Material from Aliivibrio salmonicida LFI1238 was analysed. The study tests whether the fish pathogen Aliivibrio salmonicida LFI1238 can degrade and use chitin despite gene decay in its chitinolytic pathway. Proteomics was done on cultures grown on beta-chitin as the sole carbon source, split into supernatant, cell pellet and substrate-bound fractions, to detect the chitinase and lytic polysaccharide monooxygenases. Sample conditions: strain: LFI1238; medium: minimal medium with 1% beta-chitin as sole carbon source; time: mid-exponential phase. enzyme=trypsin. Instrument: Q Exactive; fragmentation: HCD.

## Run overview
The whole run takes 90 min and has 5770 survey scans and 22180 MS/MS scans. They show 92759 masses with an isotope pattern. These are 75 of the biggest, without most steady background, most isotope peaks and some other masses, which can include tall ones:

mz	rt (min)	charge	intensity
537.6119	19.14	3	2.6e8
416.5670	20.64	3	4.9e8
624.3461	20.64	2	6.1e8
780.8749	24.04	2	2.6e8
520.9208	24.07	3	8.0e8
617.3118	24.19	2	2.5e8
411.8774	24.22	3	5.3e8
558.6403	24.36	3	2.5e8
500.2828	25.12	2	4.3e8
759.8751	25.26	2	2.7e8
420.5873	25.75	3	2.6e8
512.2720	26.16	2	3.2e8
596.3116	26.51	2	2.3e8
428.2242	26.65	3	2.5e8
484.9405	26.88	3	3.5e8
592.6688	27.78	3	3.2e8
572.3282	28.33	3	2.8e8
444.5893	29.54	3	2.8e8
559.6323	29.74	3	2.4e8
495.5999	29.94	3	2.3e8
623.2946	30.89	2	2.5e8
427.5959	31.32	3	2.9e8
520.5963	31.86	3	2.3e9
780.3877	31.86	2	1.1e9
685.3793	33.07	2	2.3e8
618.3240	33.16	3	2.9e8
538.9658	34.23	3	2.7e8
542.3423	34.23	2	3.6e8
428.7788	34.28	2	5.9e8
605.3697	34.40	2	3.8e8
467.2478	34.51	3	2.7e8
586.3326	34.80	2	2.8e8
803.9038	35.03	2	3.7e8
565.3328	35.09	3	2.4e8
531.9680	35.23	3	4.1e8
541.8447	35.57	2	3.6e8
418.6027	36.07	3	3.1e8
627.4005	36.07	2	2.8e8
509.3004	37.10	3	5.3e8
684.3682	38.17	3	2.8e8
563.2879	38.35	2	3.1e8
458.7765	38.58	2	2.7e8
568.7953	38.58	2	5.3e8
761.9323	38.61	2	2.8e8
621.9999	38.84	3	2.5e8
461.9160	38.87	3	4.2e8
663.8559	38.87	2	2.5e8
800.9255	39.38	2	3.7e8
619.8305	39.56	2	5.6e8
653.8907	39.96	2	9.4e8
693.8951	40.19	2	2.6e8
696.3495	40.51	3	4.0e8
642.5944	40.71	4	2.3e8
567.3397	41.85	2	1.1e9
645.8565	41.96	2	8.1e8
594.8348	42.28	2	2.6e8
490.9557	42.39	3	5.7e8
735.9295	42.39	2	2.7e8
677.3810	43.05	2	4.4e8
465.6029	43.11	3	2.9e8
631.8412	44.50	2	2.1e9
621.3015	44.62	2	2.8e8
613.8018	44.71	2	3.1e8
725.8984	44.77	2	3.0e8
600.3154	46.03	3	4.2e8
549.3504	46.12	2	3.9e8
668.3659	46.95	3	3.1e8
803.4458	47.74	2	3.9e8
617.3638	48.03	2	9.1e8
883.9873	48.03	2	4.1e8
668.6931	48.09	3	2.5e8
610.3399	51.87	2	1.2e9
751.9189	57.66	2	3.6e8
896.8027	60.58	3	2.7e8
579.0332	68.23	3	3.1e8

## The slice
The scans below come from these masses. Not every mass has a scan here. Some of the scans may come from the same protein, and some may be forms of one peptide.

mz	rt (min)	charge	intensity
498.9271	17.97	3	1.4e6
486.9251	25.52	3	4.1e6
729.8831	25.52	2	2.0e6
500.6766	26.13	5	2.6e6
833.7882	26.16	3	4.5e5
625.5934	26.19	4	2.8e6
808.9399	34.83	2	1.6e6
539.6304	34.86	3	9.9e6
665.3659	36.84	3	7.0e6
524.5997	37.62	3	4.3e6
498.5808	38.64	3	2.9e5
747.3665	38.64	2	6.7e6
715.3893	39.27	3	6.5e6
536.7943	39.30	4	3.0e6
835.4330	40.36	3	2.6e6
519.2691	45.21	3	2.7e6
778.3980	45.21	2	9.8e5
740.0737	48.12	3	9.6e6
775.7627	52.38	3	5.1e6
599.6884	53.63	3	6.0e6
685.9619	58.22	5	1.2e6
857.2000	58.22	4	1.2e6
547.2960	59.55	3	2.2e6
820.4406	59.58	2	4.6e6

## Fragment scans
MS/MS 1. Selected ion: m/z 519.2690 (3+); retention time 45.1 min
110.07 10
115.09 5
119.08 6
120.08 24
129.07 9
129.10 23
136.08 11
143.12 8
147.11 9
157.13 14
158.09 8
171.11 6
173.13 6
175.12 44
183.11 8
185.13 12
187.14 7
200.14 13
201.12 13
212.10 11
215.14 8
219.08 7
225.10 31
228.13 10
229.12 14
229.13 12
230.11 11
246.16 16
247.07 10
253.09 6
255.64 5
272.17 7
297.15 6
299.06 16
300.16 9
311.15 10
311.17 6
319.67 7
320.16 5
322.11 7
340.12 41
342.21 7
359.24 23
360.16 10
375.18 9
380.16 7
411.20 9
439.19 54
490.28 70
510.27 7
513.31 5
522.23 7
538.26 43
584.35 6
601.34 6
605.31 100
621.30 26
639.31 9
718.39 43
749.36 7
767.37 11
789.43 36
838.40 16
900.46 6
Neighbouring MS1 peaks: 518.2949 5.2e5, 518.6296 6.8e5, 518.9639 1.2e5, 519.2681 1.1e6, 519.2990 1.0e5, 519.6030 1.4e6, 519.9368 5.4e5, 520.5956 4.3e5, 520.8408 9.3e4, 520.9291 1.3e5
Rank 1: SHDVVTQALDMLAR
Match confidence: near certain
Also possible: none found
From: Glutamate synthase [NADPH] large chain (gltB, B6EKZ4)
Peaks accounted for:
immonium H: 110.07
internal AL-CO: 157.13
y1-NH3: 158.09
internal VT-CO: 173.13
y1: 175.12
internal VT-H2O: 183.11
internal AL: 185.13
internal VT: 201.12
internal TQ-H2O: 212.10
internal DM-CO: 219.08
b2: 225.10
internal LD: 229.12
y2-NH3: 229.13
internal TQ: 230.11
y2: 246.16
internal DM: 247.07
internal HD: 253.09
internal ALD: 300.16
b6-H2O²⁺: 311.15
b6²⁺: 320.16
b3-H2O: 322.11
b3: 340.12
y3-NH3: 342.21
y3: 359.24
internal LDM: 360.16
b7-H2O²⁺: 375.18
a4: 411.20
b4: 439.19
y4: 490.28
a5: 510.27
b5: 538.26
y5: 605.31
b6-H2O: 621.30
b6: 639.31
y6: 718.39
b7-H2O: 749.36
b7: 767.37
y7: 789.43
b8: 838.40
y8-NH3: 900.46

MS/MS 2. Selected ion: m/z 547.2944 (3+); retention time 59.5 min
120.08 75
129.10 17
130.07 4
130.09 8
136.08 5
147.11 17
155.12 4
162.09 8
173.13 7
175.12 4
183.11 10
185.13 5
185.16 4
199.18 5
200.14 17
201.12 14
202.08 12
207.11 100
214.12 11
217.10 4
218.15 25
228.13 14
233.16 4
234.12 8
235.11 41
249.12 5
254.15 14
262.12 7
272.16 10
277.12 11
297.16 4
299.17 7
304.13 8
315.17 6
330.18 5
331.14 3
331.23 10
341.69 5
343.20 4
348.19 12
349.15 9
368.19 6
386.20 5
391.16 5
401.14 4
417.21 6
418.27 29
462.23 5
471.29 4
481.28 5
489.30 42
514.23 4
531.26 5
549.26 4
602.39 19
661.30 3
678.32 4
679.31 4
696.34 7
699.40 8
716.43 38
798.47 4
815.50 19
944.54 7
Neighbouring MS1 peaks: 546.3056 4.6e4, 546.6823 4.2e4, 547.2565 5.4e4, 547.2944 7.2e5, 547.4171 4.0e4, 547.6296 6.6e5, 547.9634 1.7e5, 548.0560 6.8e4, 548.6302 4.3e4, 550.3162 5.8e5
Rank 1: SFLSNFEVNLASLAK
Match confidence: near certain
Also possible: none found
From: Glutamate synthase [NADPH] large chain (gltB, B6EKZ4)
Peaks accounted for:
immonium F: 120.08
y1-H2O: 129.10
y1-NH3: 130.09
y1: 147.11
internal LA: 185.13
y2-H2O: 200.14
y2-NH3: 201.12
internal SN: 202.08
a2: 207.11
internal VN: 214.12
b2-H2O: 217.10
y2: 218.15
internal NL: 228.13
internal NF-CO: 234.12
b2: 235.11
internal FE-CO: 249.12
internal LAS-H2O: 254.15
internal NF: 262.12
internal LAS: 272.16
internal FE: 277.12
internal LSN-H2O: 297.16
internal NLA: 299.17
internal LSN: 315.17
b3-H2O: 330.18
internal SNF-H2O: 331.14
y3: 331.23
internal ASLA: 343.20
b3: 348.19
internal SNF: 349.15
internal NLAS: 386.20
internal NFE: 391.16
b4-H2O: 417.21
y4: 418.27
internal FLSN: 462.23
y5-H2O: 471.29
y5: 489.30
b5-H2O: 531.26
b5: 549.26
y6: 602.39
b6-H2O: 678.32
b6-NH3: 679.31
b6: 696.34
y7-NH3: 699.40
y7: 716.43
y8-NH3: 798.47
y8: 815.50
y9: 944.54

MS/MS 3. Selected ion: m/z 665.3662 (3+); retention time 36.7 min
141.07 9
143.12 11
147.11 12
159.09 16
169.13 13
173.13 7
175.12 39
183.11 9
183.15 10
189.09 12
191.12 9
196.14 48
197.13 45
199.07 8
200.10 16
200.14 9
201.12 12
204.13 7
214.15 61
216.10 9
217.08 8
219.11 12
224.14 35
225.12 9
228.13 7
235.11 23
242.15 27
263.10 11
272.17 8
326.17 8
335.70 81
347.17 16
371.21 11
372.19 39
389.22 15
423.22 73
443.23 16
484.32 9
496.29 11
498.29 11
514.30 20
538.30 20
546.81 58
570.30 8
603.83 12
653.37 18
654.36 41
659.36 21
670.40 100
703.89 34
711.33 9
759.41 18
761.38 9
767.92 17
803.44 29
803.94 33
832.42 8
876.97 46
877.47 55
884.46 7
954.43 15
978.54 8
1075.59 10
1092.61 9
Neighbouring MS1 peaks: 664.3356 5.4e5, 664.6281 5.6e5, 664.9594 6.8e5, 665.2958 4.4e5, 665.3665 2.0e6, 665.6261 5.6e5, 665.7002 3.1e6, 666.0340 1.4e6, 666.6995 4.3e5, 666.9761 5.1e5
Rank 1: QLFAQVTNPPIDPIRER
Match confidence: near certain
Also possible: none found
From: Glutamate synthase [NADPH] large chain (gltB, B6EKZ4)
Peaks accounted for:
internal VT-CO: 173.13
y1: 175.12
internal VT-H2O: 183.11
internal FA-CO: 191.12
internal AQ: 200.10
internal QV-CO: 200.14
internal VT: 201.12
a2: 214.15
internal TN: 216.10
internal FA: 219.11
b2-H2O: 224.14
b2-NH3: 225.12
internal QV: 228.13
b2: 242.15
internal PID: 326.17
y5²⁺: 335.70
internal FAQ: 347.17
b3-H2O: 371.21
b3-NH3: 372.19
b3: 389.22
internal PPID: 423.22
b4-NH3: 443.23
internal PIRE: 496.29
y8²⁺: 498.29
y9-NH3²⁺: 538.30
y9²⁺: 546.81
b5-H2O: 570.30
y10²⁺: 603.83
y5-NH3: 653.37
y11²⁺: 654.36
precursor-H2O³⁺: 659.36
y5: 670.40
y12²⁺: 703.89
y13-NH3²⁺: 759.41
y13²⁺: 767.92
y14²⁺: 803.44
y14²⁺+i: 803.94
y15²⁺: 876.97
y15²⁺+i: 877.47
b8-H2O: 884.46
y8-NH3: 978.54
y9-NH3: 1075.59
y9: 1092.61

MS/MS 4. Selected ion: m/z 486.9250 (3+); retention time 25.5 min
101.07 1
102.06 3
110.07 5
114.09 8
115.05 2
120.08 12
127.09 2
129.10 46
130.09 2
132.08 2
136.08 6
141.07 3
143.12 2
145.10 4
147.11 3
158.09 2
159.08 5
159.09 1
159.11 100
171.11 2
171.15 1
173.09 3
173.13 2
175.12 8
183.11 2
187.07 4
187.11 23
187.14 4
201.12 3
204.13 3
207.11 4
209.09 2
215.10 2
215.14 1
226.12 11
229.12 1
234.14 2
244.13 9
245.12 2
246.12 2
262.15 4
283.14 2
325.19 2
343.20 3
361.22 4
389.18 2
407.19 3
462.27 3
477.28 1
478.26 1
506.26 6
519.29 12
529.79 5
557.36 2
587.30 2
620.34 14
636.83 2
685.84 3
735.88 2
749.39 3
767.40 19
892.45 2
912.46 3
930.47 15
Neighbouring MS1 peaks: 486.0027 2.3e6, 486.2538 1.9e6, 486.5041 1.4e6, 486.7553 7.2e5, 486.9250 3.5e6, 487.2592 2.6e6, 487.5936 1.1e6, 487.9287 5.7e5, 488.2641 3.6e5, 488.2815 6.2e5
Rank 1: SVVDKYFTGTVSR
Match confidence: near certain
Also possible: none found
From: Glutamate synthase [NADPH] large chain (gltB, B6EKZ4)
Peaks accounted for:
immonium F: 120.08
immonium Y: 136.08
internal TG-H2O: 141.07
y1-NH3: 158.09
internal TG: 159.08
a2: 159.11
internal TV-CO: 173.13
y1: 175.12
internal TV-H2O: 183.11
b2: 187.11
internal TV: 201.12
internal VD: 215.10
internal DK: 244.13
y2-NH3: 245.12
y2: 262.15
internal VDK: 343.20
y3: 361.22
internal DKY: 407.19
y4: 462.27
internal VDKY: 506.26
y5: 519.29
y9²⁺: 529.79
y10²⁺: 587.30
y6: 620.34
y11²⁺: 636.83
y7-H2O: 749.39
y7: 767.40
y8-H2O: 912.46
y8: 930.47

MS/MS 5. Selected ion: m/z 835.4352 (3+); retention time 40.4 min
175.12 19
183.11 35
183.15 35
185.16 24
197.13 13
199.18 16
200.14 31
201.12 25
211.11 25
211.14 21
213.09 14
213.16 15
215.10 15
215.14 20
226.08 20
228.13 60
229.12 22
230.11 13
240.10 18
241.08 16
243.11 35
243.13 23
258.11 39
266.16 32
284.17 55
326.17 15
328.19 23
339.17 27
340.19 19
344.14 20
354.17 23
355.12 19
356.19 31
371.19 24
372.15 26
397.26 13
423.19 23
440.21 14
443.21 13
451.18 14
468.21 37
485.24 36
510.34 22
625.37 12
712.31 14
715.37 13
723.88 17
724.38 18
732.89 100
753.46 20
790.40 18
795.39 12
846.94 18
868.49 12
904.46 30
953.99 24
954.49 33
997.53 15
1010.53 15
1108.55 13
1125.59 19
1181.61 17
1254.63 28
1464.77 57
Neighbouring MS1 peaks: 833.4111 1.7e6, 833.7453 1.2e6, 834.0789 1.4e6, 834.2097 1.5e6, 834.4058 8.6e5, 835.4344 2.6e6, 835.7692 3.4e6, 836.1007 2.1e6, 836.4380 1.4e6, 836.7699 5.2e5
Rank 1: LNQELVDLDPIEQEDKDLLHK
Match confidence: near certain
Also possible: none found
From: Glutamate synthase [NADPH] large chain (gltB, B6EKZ4)
Peaks accounted for:
internal PI-CO: 183.15
internal LV-CO: 185.16
a2: 200.14
internal DL-CO: 201.12
b2-NH3: 211.11
internal PI: 211.14
internal DP: 213.09
internal LV: 213.16
internal VD: 215.10
internal EL-CO: 215.14
b2: 228.13
internal DL: 229.12
internal QE-CO: 230.11
internal QE-H2O: 240.10
internal NQ: 243.11
internal EL: 243.13
internal QE: 258.11
y2-H2O: 266.16
y2: 284.17
internal LDP: 326.17
internal LVD: 328.19
b3-NH3: 339.17
internal PIE: 340.19
internal DLD: 344.14
b3: 356.19
internal QEL: 371.19
internal NQE: 372.15
y3: 397.26
internal VDLD: 443.21
b4-NH3: 468.21
b4: 485.24
y4: 510.34
y5: 625.37
internal PIEQED: 712.31
y12-H2O²⁺: 723.88
y12-H2O²⁺+i: 724.38
y12²⁺: 732.89
y6: 753.46
y13²⁺: 790.40
b7-NH3: 795.39
y14²⁺: 846.94
y7: 868.49
y15²⁺: 904.46
y16²⁺: 953.99
y16²⁺+i: 954.49
y8: 997.53
y17²⁺: 1010.53
y9-NH3: 1108.55
y9: 1125.59
y10: 1254.63
y12: 1464.77

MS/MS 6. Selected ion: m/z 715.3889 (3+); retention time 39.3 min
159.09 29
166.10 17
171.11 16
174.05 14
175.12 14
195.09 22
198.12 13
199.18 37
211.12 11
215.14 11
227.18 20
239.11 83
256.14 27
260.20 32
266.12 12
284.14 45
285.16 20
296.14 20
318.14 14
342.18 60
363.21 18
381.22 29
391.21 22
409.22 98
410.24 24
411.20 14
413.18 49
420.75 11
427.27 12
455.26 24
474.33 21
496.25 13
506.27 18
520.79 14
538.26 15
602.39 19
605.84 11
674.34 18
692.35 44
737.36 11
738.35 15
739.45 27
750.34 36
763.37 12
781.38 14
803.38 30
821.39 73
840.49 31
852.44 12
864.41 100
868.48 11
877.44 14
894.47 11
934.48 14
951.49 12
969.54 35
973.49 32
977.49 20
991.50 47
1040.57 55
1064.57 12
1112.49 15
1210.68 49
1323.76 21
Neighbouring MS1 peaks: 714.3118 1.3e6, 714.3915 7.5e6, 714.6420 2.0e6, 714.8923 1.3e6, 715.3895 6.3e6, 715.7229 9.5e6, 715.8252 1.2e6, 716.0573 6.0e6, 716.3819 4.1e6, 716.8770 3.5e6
Rank 1: HTGLPWELGLAETHQTLLK
Match confidence: near certain
Also possible: none found
From: Glutamate synthase [NADPH] large chain (gltB, B6EKZ4)
Peaks accounted for:
immonium W: 159.09
internal GL: 171.11
internal LL-CO: 199.18
a2: 211.12
internal TL: 215.14
internal LL: 227.18
b2: 239.11
internal PW-CO: 256.14
y2: 260.20
internal HQ: 266.12
internal PW: 284.14
b3: 296.14
a4: 381.22
b4-H2O: 391.21
b4: 409.22
b7²⁺: 411.20
internal PWE: 413.18
y7²⁺: 420.75
y4: 474.33
b9²⁺: 496.25
b5: 506.27
y9²⁺: 520.79
y5: 602.39
y11²⁺: 605.84
b6-H2O: 674.34
b6: 692.35
y6: 739.45
b7-H2O: 803.38
b7: 821.39
y7: 840.49
y15²⁺: 868.48
b16-H2O²⁺: 877.44
b8: 934.48
y8: 969.54
b9-H2O: 973.49
b9: 991.50
y9: 1040.57
y11: 1210.68
y12: 1323.76

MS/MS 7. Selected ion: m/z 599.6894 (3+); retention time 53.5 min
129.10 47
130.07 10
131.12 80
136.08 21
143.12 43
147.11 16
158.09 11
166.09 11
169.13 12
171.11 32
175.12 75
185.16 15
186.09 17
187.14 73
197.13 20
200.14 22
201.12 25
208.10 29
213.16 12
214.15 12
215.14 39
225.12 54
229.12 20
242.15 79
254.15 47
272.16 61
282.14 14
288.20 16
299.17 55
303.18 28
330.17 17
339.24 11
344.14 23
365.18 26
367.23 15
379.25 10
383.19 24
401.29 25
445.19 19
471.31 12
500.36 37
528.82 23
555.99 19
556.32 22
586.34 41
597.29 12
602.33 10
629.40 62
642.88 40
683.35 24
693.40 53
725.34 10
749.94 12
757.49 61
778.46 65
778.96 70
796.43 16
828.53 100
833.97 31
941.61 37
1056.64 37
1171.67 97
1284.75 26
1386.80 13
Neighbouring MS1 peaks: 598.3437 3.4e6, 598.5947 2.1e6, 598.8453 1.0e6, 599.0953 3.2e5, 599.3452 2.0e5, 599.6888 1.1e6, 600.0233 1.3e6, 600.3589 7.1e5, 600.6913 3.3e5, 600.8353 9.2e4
Rank 1: IQGLTIDDIAKEVLIR
Match confidence: near certain
Also possible: none found
From: Glutamate synthase [NADPH] large chain (gltB, B6EKZ4)
Peaks accounted for:
internal GL-CO: 143.12
y1-NH3: 158.09
internal GL: 171.11
y1: 175.12
internal VL-CO: 185.16
internal QG: 186.09
internal LT-CO: 187.14
internal LT-H2O: 197.13
internal AK: 200.14
internal ID-CO: 201.12
internal VL: 213.16
a2: 214.15
internal LT: 215.14
b2-NH3: 225.12
internal ID: 229.12
b2: 242.15
internal GLT-H2O: 254.15
internal GLT: 272.16
b3-NH3: 282.14
y2: 288.20
b3: 299.17
internal TID: 330.17
internal IDD: 344.14
y6²⁺: 379.25
y3: 401.29
internal TIDD: 445.19
y8²⁺: 471.31
y4: 500.36
y9²⁺: 528.82
y10²⁺: 586.34
y5: 629.40
y11²⁺: 642.88
y12²⁺: 693.40
y13²⁺: 749.94
y6: 757.49
y14²⁺: 778.46
y14²⁺+i: 778.96
y7: 828.53
y15-NH3²⁺: 833.97
y8: 941.61
y9: 1056.64
y10: 1171.67
y11: 1284.75

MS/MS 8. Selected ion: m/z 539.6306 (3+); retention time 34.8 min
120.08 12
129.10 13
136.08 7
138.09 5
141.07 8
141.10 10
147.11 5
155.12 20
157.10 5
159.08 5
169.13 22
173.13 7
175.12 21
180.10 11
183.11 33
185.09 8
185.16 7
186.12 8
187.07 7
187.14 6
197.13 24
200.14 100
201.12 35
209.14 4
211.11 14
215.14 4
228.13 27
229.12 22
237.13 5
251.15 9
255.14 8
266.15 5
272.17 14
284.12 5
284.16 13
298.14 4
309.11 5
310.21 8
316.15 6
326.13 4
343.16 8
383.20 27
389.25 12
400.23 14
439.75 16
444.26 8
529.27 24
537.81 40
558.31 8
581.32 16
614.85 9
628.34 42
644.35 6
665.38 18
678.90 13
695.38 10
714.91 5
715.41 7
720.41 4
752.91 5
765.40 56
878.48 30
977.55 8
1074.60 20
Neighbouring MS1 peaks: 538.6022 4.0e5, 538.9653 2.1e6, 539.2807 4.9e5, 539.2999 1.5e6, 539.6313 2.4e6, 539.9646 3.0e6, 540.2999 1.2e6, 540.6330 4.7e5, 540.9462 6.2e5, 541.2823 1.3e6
Rank 1: NLDLSPVLHVEQPR
Match confidence: near certain
Also possible: none found
From: Glutamate synthase [NADPH] large chain (gltB, B6EKZ4)
Peaks accounted for:
internal SP-CO: 157.10
internal PV-CO: 169.13
internal LS-CO: 173.13
y1: 175.12
internal LS-H2O: 183.11
internal SP: 185.09
internal PV: 197.13
a2: 200.14
internal LS: 201.12
internal HV-CO: 209.14
b2-NH3: 211.11
b2: 228.13
internal LD: 229.12
internal HV: 237.13
internal LH: 251.15
y2-NH3: 255.14
internal SPV-H2O: 266.15
y2: 272.17
internal SPV: 284.16
internal DLS-H2O: 298.14
internal PVL: 310.21
internal DLS: 316.15
b3-NH3: 326.13
b3: 343.16
y6²⁺: 383.20
y3: 400.23
y7²⁺: 439.75
y4: 529.27
y9²⁺: 537.81
y10²⁺: 581.32
y5: 628.34
y12²⁺: 695.38
y6: 765.40
y7: 878.48
y8: 977.55
y9: 1074.60

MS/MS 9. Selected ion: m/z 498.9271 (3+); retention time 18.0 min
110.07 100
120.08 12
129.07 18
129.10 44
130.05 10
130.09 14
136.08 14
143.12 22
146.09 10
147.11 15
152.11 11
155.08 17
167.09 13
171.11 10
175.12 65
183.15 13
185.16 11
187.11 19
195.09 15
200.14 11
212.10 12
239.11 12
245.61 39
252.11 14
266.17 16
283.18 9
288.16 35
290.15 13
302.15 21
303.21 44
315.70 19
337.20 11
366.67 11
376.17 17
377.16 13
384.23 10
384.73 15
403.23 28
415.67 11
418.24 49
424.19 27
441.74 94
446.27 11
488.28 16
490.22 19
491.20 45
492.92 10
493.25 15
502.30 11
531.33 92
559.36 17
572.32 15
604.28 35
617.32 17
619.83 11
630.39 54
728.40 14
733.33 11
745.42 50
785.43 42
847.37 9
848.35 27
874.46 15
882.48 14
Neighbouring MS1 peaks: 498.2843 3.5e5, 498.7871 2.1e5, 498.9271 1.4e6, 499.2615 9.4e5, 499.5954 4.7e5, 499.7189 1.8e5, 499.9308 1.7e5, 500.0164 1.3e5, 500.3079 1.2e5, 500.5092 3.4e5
Rank 1: QQHNLEDVLDRK
Match confidence: near certain
Also possible: none found
From: Glutamate synthase [NADPH] large chain (gltB, B6EKZ4)
Peaks accounted for:
immonium H: 110.07
y1-H2O: 129.10
y1-NH3: 130.09
y1: 147.11
y2²⁺: 152.11
b2-H2O: 239.11
b4-H2O²⁺: 245.61
internal HN: 252.11
y4²⁺: 266.17
b5-H2O²⁺: 302.15
y2: 303.21
y5²⁺: 315.70
b6-H2O²⁺: 366.67
b3-H2O: 376.17
b3-NH3: 377.16
y3: 418.24
b7-H2O²⁺: 424.19
b4-H2O: 490.22
b4-NH3: 491.20
precursor-H2O³⁺: 492.92
precursor-NH3³⁺: 493.25
y4: 531.33
b5-NH3: 604.28
y10²⁺: 619.83
y5: 630.39
b6-NH3: 733.33
y6: 745.42
b7-H2O: 847.37
b7-NH3: 848.35
y7: 874.46

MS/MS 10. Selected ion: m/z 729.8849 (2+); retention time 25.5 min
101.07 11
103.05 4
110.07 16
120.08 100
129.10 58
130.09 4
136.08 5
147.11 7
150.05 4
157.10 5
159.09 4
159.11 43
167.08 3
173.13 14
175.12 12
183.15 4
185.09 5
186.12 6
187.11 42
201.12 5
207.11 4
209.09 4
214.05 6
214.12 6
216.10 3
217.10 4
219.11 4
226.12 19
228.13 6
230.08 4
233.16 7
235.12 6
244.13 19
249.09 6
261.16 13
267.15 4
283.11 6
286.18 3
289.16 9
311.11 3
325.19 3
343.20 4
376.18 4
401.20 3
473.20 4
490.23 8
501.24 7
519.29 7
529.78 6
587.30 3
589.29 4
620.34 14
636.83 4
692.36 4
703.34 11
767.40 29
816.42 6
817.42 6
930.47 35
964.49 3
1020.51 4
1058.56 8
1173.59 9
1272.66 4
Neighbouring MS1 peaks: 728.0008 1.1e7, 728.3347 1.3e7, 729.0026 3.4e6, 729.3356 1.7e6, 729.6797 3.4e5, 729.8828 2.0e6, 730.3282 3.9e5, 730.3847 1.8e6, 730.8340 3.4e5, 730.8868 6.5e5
Same neutral mass as scan 4, in a different charge state and at about the same time. Recurring here: scan 4's y1, y5, y6, y7, y8, y9²⁺, y10²⁺ and y11²⁺.
Rank 1: SVVDKYFTGTVSR
Match confidence: near certain
Also possible: none found
From: Glutamate synthase [NADPH] large chain (gltB, B6EKZ4)
Peaks accounted for:
immonium F: 120.08
immonium Y: 136.08
a2: 159.11
internal TV-CO: 173.13
y1: 175.12
b2: 187.11
internal TV: 201.12
internal DK: 244.13
b3: 286.18
internal VDK: 343.20
b4: 401.20
y5: 519.29
y9²⁺: 529.78
y10²⁺: 587.30
y6: 620.34
y11²⁺: 636.83
b6: 692.36
y7: 767.40
y8: 930.47
y9: 1058.56
y10: 1173.59
y11: 1272.66

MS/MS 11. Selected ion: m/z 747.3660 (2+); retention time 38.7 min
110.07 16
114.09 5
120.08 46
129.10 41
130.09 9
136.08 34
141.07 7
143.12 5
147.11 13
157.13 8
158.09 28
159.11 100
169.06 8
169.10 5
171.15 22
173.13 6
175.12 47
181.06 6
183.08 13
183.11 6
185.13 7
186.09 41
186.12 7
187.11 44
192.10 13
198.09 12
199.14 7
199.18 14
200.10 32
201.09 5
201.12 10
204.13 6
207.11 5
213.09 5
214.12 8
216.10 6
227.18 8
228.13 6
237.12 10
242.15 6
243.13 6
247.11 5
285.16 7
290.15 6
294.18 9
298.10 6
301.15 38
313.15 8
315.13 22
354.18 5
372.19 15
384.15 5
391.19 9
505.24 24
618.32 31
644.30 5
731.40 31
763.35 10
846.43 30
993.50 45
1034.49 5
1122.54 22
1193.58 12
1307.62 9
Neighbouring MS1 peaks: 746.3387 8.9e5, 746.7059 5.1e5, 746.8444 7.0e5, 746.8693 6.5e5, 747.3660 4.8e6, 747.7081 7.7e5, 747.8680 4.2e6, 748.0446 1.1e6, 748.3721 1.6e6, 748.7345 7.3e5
Rank 1: SVNAEFDILNTDR
Match confidence: near certain
Also possible: none found
From: Glutamate synthase [NADPH] large chain (gltB, B6EKZ4)
Peaks accounted for:
immonium F: 120.08
y1-NH3: 158.09
a2: 159.11
b2-H2O: 169.10
y1: 175.12
internal AE-H2O: 183.08
internal NA: 186.09
internal VN-CO: 186.12
b2: 187.11
internal NT-H2O: 198.09
internal IL-CO: 199.18
internal AE: 201.09
internal VN: 214.12
internal NT: 216.10
internal IL: 227.18
internal LN: 228.13
internal VNA: 285.16
y2: 290.15
b3: 301.15
internal NAE: 315.13
b4-H2O: 354.18
b4: 372.19
y3: 391.19
y4: 505.24
y5: 618.32
y6: 731.40
y7: 846.43
y8: 993.50
y9: 1122.54
y10: 1193.58
y11: 1307.62

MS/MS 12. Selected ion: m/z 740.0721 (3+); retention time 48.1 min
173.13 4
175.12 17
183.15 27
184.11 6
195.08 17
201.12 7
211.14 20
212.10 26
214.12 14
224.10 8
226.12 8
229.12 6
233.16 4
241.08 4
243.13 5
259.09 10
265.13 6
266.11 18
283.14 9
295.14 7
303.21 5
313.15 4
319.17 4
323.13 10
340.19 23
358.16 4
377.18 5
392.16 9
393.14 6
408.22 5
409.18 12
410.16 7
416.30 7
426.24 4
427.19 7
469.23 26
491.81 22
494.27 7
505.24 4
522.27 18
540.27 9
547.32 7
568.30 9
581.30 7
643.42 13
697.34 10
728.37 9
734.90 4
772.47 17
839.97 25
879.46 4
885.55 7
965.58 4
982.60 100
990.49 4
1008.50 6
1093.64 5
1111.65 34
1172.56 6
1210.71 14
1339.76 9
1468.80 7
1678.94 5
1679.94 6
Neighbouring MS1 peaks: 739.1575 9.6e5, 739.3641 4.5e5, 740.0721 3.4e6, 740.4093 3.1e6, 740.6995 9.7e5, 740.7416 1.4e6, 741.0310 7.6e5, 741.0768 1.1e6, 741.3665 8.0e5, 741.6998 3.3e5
Rank 1: NPAGSIPLEEVEPIENILKR
Match confidence: near certain
Also possible: none found
From: Glutamate synthase [NADPH] large chain (gltB, B6EKZ4)
Peaks accounted for:
internal SI-CO: 173.13
y1: 175.12
internal IP-CO: 183.15
a2: 184.11
b2-NH3: 195.08
internal SI: 201.12
internal IP: 211.14
b2: 212.10
internal PAG: 226.12
internal EV: 229.12
internal EE-H2O: 241.08
internal LE: 243.13
internal EE: 259.09
b3-H2O: 265.13
b3-NH3: 266.11
b3: 283.14
y2: 303.21
internal PAGS: 313.15
b4-NH3: 323.13
internal PLE: 340.19
internal EEV: 358.16
b5-H2O: 409.18
b5-NH3: 410.16
y3: 416.30
internal PAGSI: 426.24
b5: 427.19
internal PLEE: 469.23
y8²⁺: 491.81
b6-H2O: 522.27
b6: 540.27
y9-H2O²⁺: 547.32
internal PLEEV: 568.30
y5: 643.42
internal PLEEVE: 697.34
y12²⁺: 734.90
y6: 772.47
y14²⁺: 839.97
b9: 879.46
y7: 885.55
y8-NH3: 965.58
y8: 982.60
b10-H2O: 990.49
b10: 1008.50
y9-H2O: 1093.64
y9: 1111.65
y10: 1210.71
y11: 1339.76
y12: 1468.80
y14: 1678.94
y14+i: 1679.94

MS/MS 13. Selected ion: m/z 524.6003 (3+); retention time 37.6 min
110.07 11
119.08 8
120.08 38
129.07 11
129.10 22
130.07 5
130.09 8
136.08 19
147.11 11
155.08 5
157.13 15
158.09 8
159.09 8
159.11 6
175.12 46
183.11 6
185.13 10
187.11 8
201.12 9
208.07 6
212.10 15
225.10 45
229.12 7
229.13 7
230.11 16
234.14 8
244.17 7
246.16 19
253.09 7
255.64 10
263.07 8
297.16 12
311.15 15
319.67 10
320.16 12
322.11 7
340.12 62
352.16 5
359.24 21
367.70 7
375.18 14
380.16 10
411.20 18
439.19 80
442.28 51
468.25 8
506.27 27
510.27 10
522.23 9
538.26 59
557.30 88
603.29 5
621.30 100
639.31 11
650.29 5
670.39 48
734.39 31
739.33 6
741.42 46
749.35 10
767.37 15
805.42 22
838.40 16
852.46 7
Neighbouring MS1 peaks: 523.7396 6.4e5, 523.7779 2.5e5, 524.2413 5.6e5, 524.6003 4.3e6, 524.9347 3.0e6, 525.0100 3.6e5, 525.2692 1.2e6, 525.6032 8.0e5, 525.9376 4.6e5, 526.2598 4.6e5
Compared with scan 1, this peptide measures about 15.99 Da heavier. Recurring here: that scan's b5, b6, b6²⁺, b7, b8, y1, y2 and y3. Shifted by that mass: scan 1's y4 to 506.27, y5 to 621.30, y6 to 734.39, y7 to 805.42.
Rank 1: SHDVVTQALDM(+15.99)LAR
Match confidence: near certain
Also possible: none found
From: Glutamate synthase [NADPH] large chain (gltB, B6EKZ4)
Peaks accounted for:
immonium H: 110.07
internal AL-CO: 157.13
y1-NH3: 158.09
y1: 175.12
internal VT-H2O: 183.11
internal AL: 185.13
internal VT: 201.12
internal TQ-H2O: 212.10
b2: 225.10
internal LD: 229.12
y2-NH3: 229.13
internal TQ: 230.11
y2: 246.16
internal HD: 253.09
internal DM(+15.99): 263.07
y5²⁺: 311.15
b6²⁺: 320.16
b3-H2O: 322.11
b3: 340.12
internal HDV: 352.16
y3: 359.24
y6²⁺: 367.70
b7-H2O²⁺: 375.18
a4: 411.20
b4: 439.19
y4-CH4SO: 442.28
y4: 506.27
a5: 510.27
b5: 538.26
y5-CH4SO: 557.30
y5-H2O: 603.29
y5: 621.30
b6: 639.31
y6-CH4SO: 670.39
y6: 734.39
y7-CH4SO: 741.42
b7-H2O: 749.35
b7: 767.37
y7: 805.42
b8: 838.40

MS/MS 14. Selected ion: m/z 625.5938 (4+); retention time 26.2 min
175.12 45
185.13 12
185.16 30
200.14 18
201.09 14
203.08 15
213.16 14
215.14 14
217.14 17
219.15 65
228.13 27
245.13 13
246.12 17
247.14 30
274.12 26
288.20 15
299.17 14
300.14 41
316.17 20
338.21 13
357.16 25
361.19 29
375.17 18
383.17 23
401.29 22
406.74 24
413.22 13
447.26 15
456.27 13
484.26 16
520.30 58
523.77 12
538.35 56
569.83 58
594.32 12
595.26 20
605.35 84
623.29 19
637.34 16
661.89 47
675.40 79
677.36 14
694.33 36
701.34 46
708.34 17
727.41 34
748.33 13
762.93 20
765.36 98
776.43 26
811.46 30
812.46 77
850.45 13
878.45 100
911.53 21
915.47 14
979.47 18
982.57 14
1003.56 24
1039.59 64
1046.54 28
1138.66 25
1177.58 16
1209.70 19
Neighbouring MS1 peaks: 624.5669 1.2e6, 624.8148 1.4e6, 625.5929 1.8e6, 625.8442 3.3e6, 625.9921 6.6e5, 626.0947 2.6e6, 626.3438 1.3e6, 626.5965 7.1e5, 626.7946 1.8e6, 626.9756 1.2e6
Rank 1: AVNSNHAAIPAMLAVGAVHHHLIR
Match confidence: near certain
Also possible: none found
From: Glutamate synthase [NADPH] large chain (gltB, B6EKZ4)
Peaks accounted for:
y1: 175.12
internal AI: 185.13
internal AM: 203.08
internal ML-CO: 217.14
internal AVG: 228.13
internal ML: 245.13
y2: 288.20
internal AVGA: 299.17
internal PAM: 300.14
internal AML: 316.17
y5²⁺: 338.21
y3: 401.29
y6²⁺: 406.74
internal IPAM: 413.22
y7²⁺: 456.27
internal PAMLA: 484.26
y9²⁺: 520.30
b11²⁺: 523.77
y4: 538.35
y10²⁺: 569.83
y11²⁺: 605.35
b6: 623.29
y12²⁺: 661.89
y5: 675.40
b7: 694.33
y13²⁺: 727.41
b8-NH3: 748.33
y14²⁺: 762.93
b8: 765.36
y15²⁺: 811.46
y6: 812.46
a9: 850.45
b9: 878.45
y7: 911.53
y8: 982.57
y9: 1039.59
b11: 1046.54
y10: 1138.66
b12: 1177.58
y11: 1209.70

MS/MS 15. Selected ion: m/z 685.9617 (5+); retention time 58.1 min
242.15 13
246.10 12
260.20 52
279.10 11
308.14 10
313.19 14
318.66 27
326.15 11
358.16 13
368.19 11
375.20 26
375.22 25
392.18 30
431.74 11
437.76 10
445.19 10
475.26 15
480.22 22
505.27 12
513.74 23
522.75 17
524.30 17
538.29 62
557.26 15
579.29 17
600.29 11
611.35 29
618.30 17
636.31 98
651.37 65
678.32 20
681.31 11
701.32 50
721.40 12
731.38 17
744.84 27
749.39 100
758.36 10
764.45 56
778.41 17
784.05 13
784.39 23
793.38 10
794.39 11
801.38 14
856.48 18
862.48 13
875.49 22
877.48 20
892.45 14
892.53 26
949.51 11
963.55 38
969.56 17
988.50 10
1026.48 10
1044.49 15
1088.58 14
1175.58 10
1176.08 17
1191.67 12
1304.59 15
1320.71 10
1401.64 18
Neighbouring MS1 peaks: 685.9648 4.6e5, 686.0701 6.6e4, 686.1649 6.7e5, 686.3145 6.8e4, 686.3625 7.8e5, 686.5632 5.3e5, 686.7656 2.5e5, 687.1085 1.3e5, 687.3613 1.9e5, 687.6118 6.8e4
Rank 1: HSTPGVGLISPPPHHDIYSIEDLAQLIYDLK
Match confidence: near certain
Also possible: none found
From: Glutamate synthase [NADPH] large chain (gltB, B6EKZ4)
Peaks accounted for:
internal QL: 242.15
y2: 260.20
internal YD: 279.10
b3-H2O: 308.14
internal LAQ: 313.19
b7²⁺: 318.66
b3: 326.15
internal IED: 358.16
b8²⁺: 375.20
y3: 375.22
internal DIY: 392.18
b9²⁺: 431.74
y7-H2O²⁺: 437.76
internal SIED: 445.19
b10²⁺: 475.26
b5: 480.22
internal LIYD: 505.27
y4: 538.29
b6: 579.29
internal PHHDI: 600.29
b7-H2O: 618.30
b7: 636.31
y5: 651.37
internal PPPHHD: 681.31
a8: 721.40
b8-H2O: 731.38
b8: 749.39
y6: 764.45
b22³⁺: 784.05
b22³⁺+i: 784.39
b9: 862.48
y7-NH3: 875.49
b10: 949.51
y8: 963.55
b22²⁺: 1175.58
b22²⁺+i: 1176.08
y10: 1191.67
y11: 1320.71

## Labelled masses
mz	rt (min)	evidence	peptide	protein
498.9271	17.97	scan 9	QQHNLEDVLDRK	gltB
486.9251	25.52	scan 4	SVVDKYFTGTVSR	gltB
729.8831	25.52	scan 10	SVVDKYFTGTVSR	gltB
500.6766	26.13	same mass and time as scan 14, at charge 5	AVNSNHAAIPAMLAVGAVHHHLIR	gltB
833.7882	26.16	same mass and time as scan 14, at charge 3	AVNSNHAAIPAMLAVGAVHHHLIR	gltB
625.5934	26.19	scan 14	AVNSNHAAIPAMLAVGAVHHHLIR	gltB
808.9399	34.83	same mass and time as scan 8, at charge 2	NLDLSPVLHVEQPR	gltB
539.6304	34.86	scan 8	NLDLSPVLHVEQPR	gltB
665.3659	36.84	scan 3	QLFAQVTNPPIDPIRER	gltB
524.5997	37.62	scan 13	SHDVVTQALDM(+15.99)LAR	gltB
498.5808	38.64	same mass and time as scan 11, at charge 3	SVNAEFDILNTDR	gltB
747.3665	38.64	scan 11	SVNAEFDILNTDR	gltB
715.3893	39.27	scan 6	HTGLPWELGLAETHQTLLK	gltB
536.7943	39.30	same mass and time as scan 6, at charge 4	HTGLPWELGLAETHQTLLK	gltB
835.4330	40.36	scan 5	LNQELVDLDPIEQEDKDLLHK	gltB
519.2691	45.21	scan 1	SHDVVTQALDMLAR	gltB
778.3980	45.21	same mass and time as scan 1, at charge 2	SHDVVTQALDMLAR	gltB
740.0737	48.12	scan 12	NPAGSIPLEEVEPIENILKR	gltB
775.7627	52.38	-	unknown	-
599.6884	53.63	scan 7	IQGLTIDDIAKEVLIR	gltB
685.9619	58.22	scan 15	HSTPGVGLISPPPHHDIYSIEDLAQLIYDLK	gltB
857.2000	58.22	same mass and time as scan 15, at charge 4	HSTPGVGLISPPPHHDIYSIEDLAQLIYDLK	gltB
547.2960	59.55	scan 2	SFLSNFEVNLASLAK	gltB
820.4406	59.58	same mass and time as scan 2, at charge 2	SFLSNFEVNLASLAK	gltB

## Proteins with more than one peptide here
- Scans 1, 2, 3, 4, 5, 6, 7, 8, 9, 10, 11, 12, 13, 14 and 15: 13 peptides of Glutamate synthase [NADPH] large chain (gltB, B6EKZ4). These scans cover residues 34-47, 523-539, 634-657, 758-786, 864-883, 989-1019, 1071-1089, 1212-1225, 1236-1247, 1261-1273, 1437-1457 and 1473-1487 of its 1515 residues.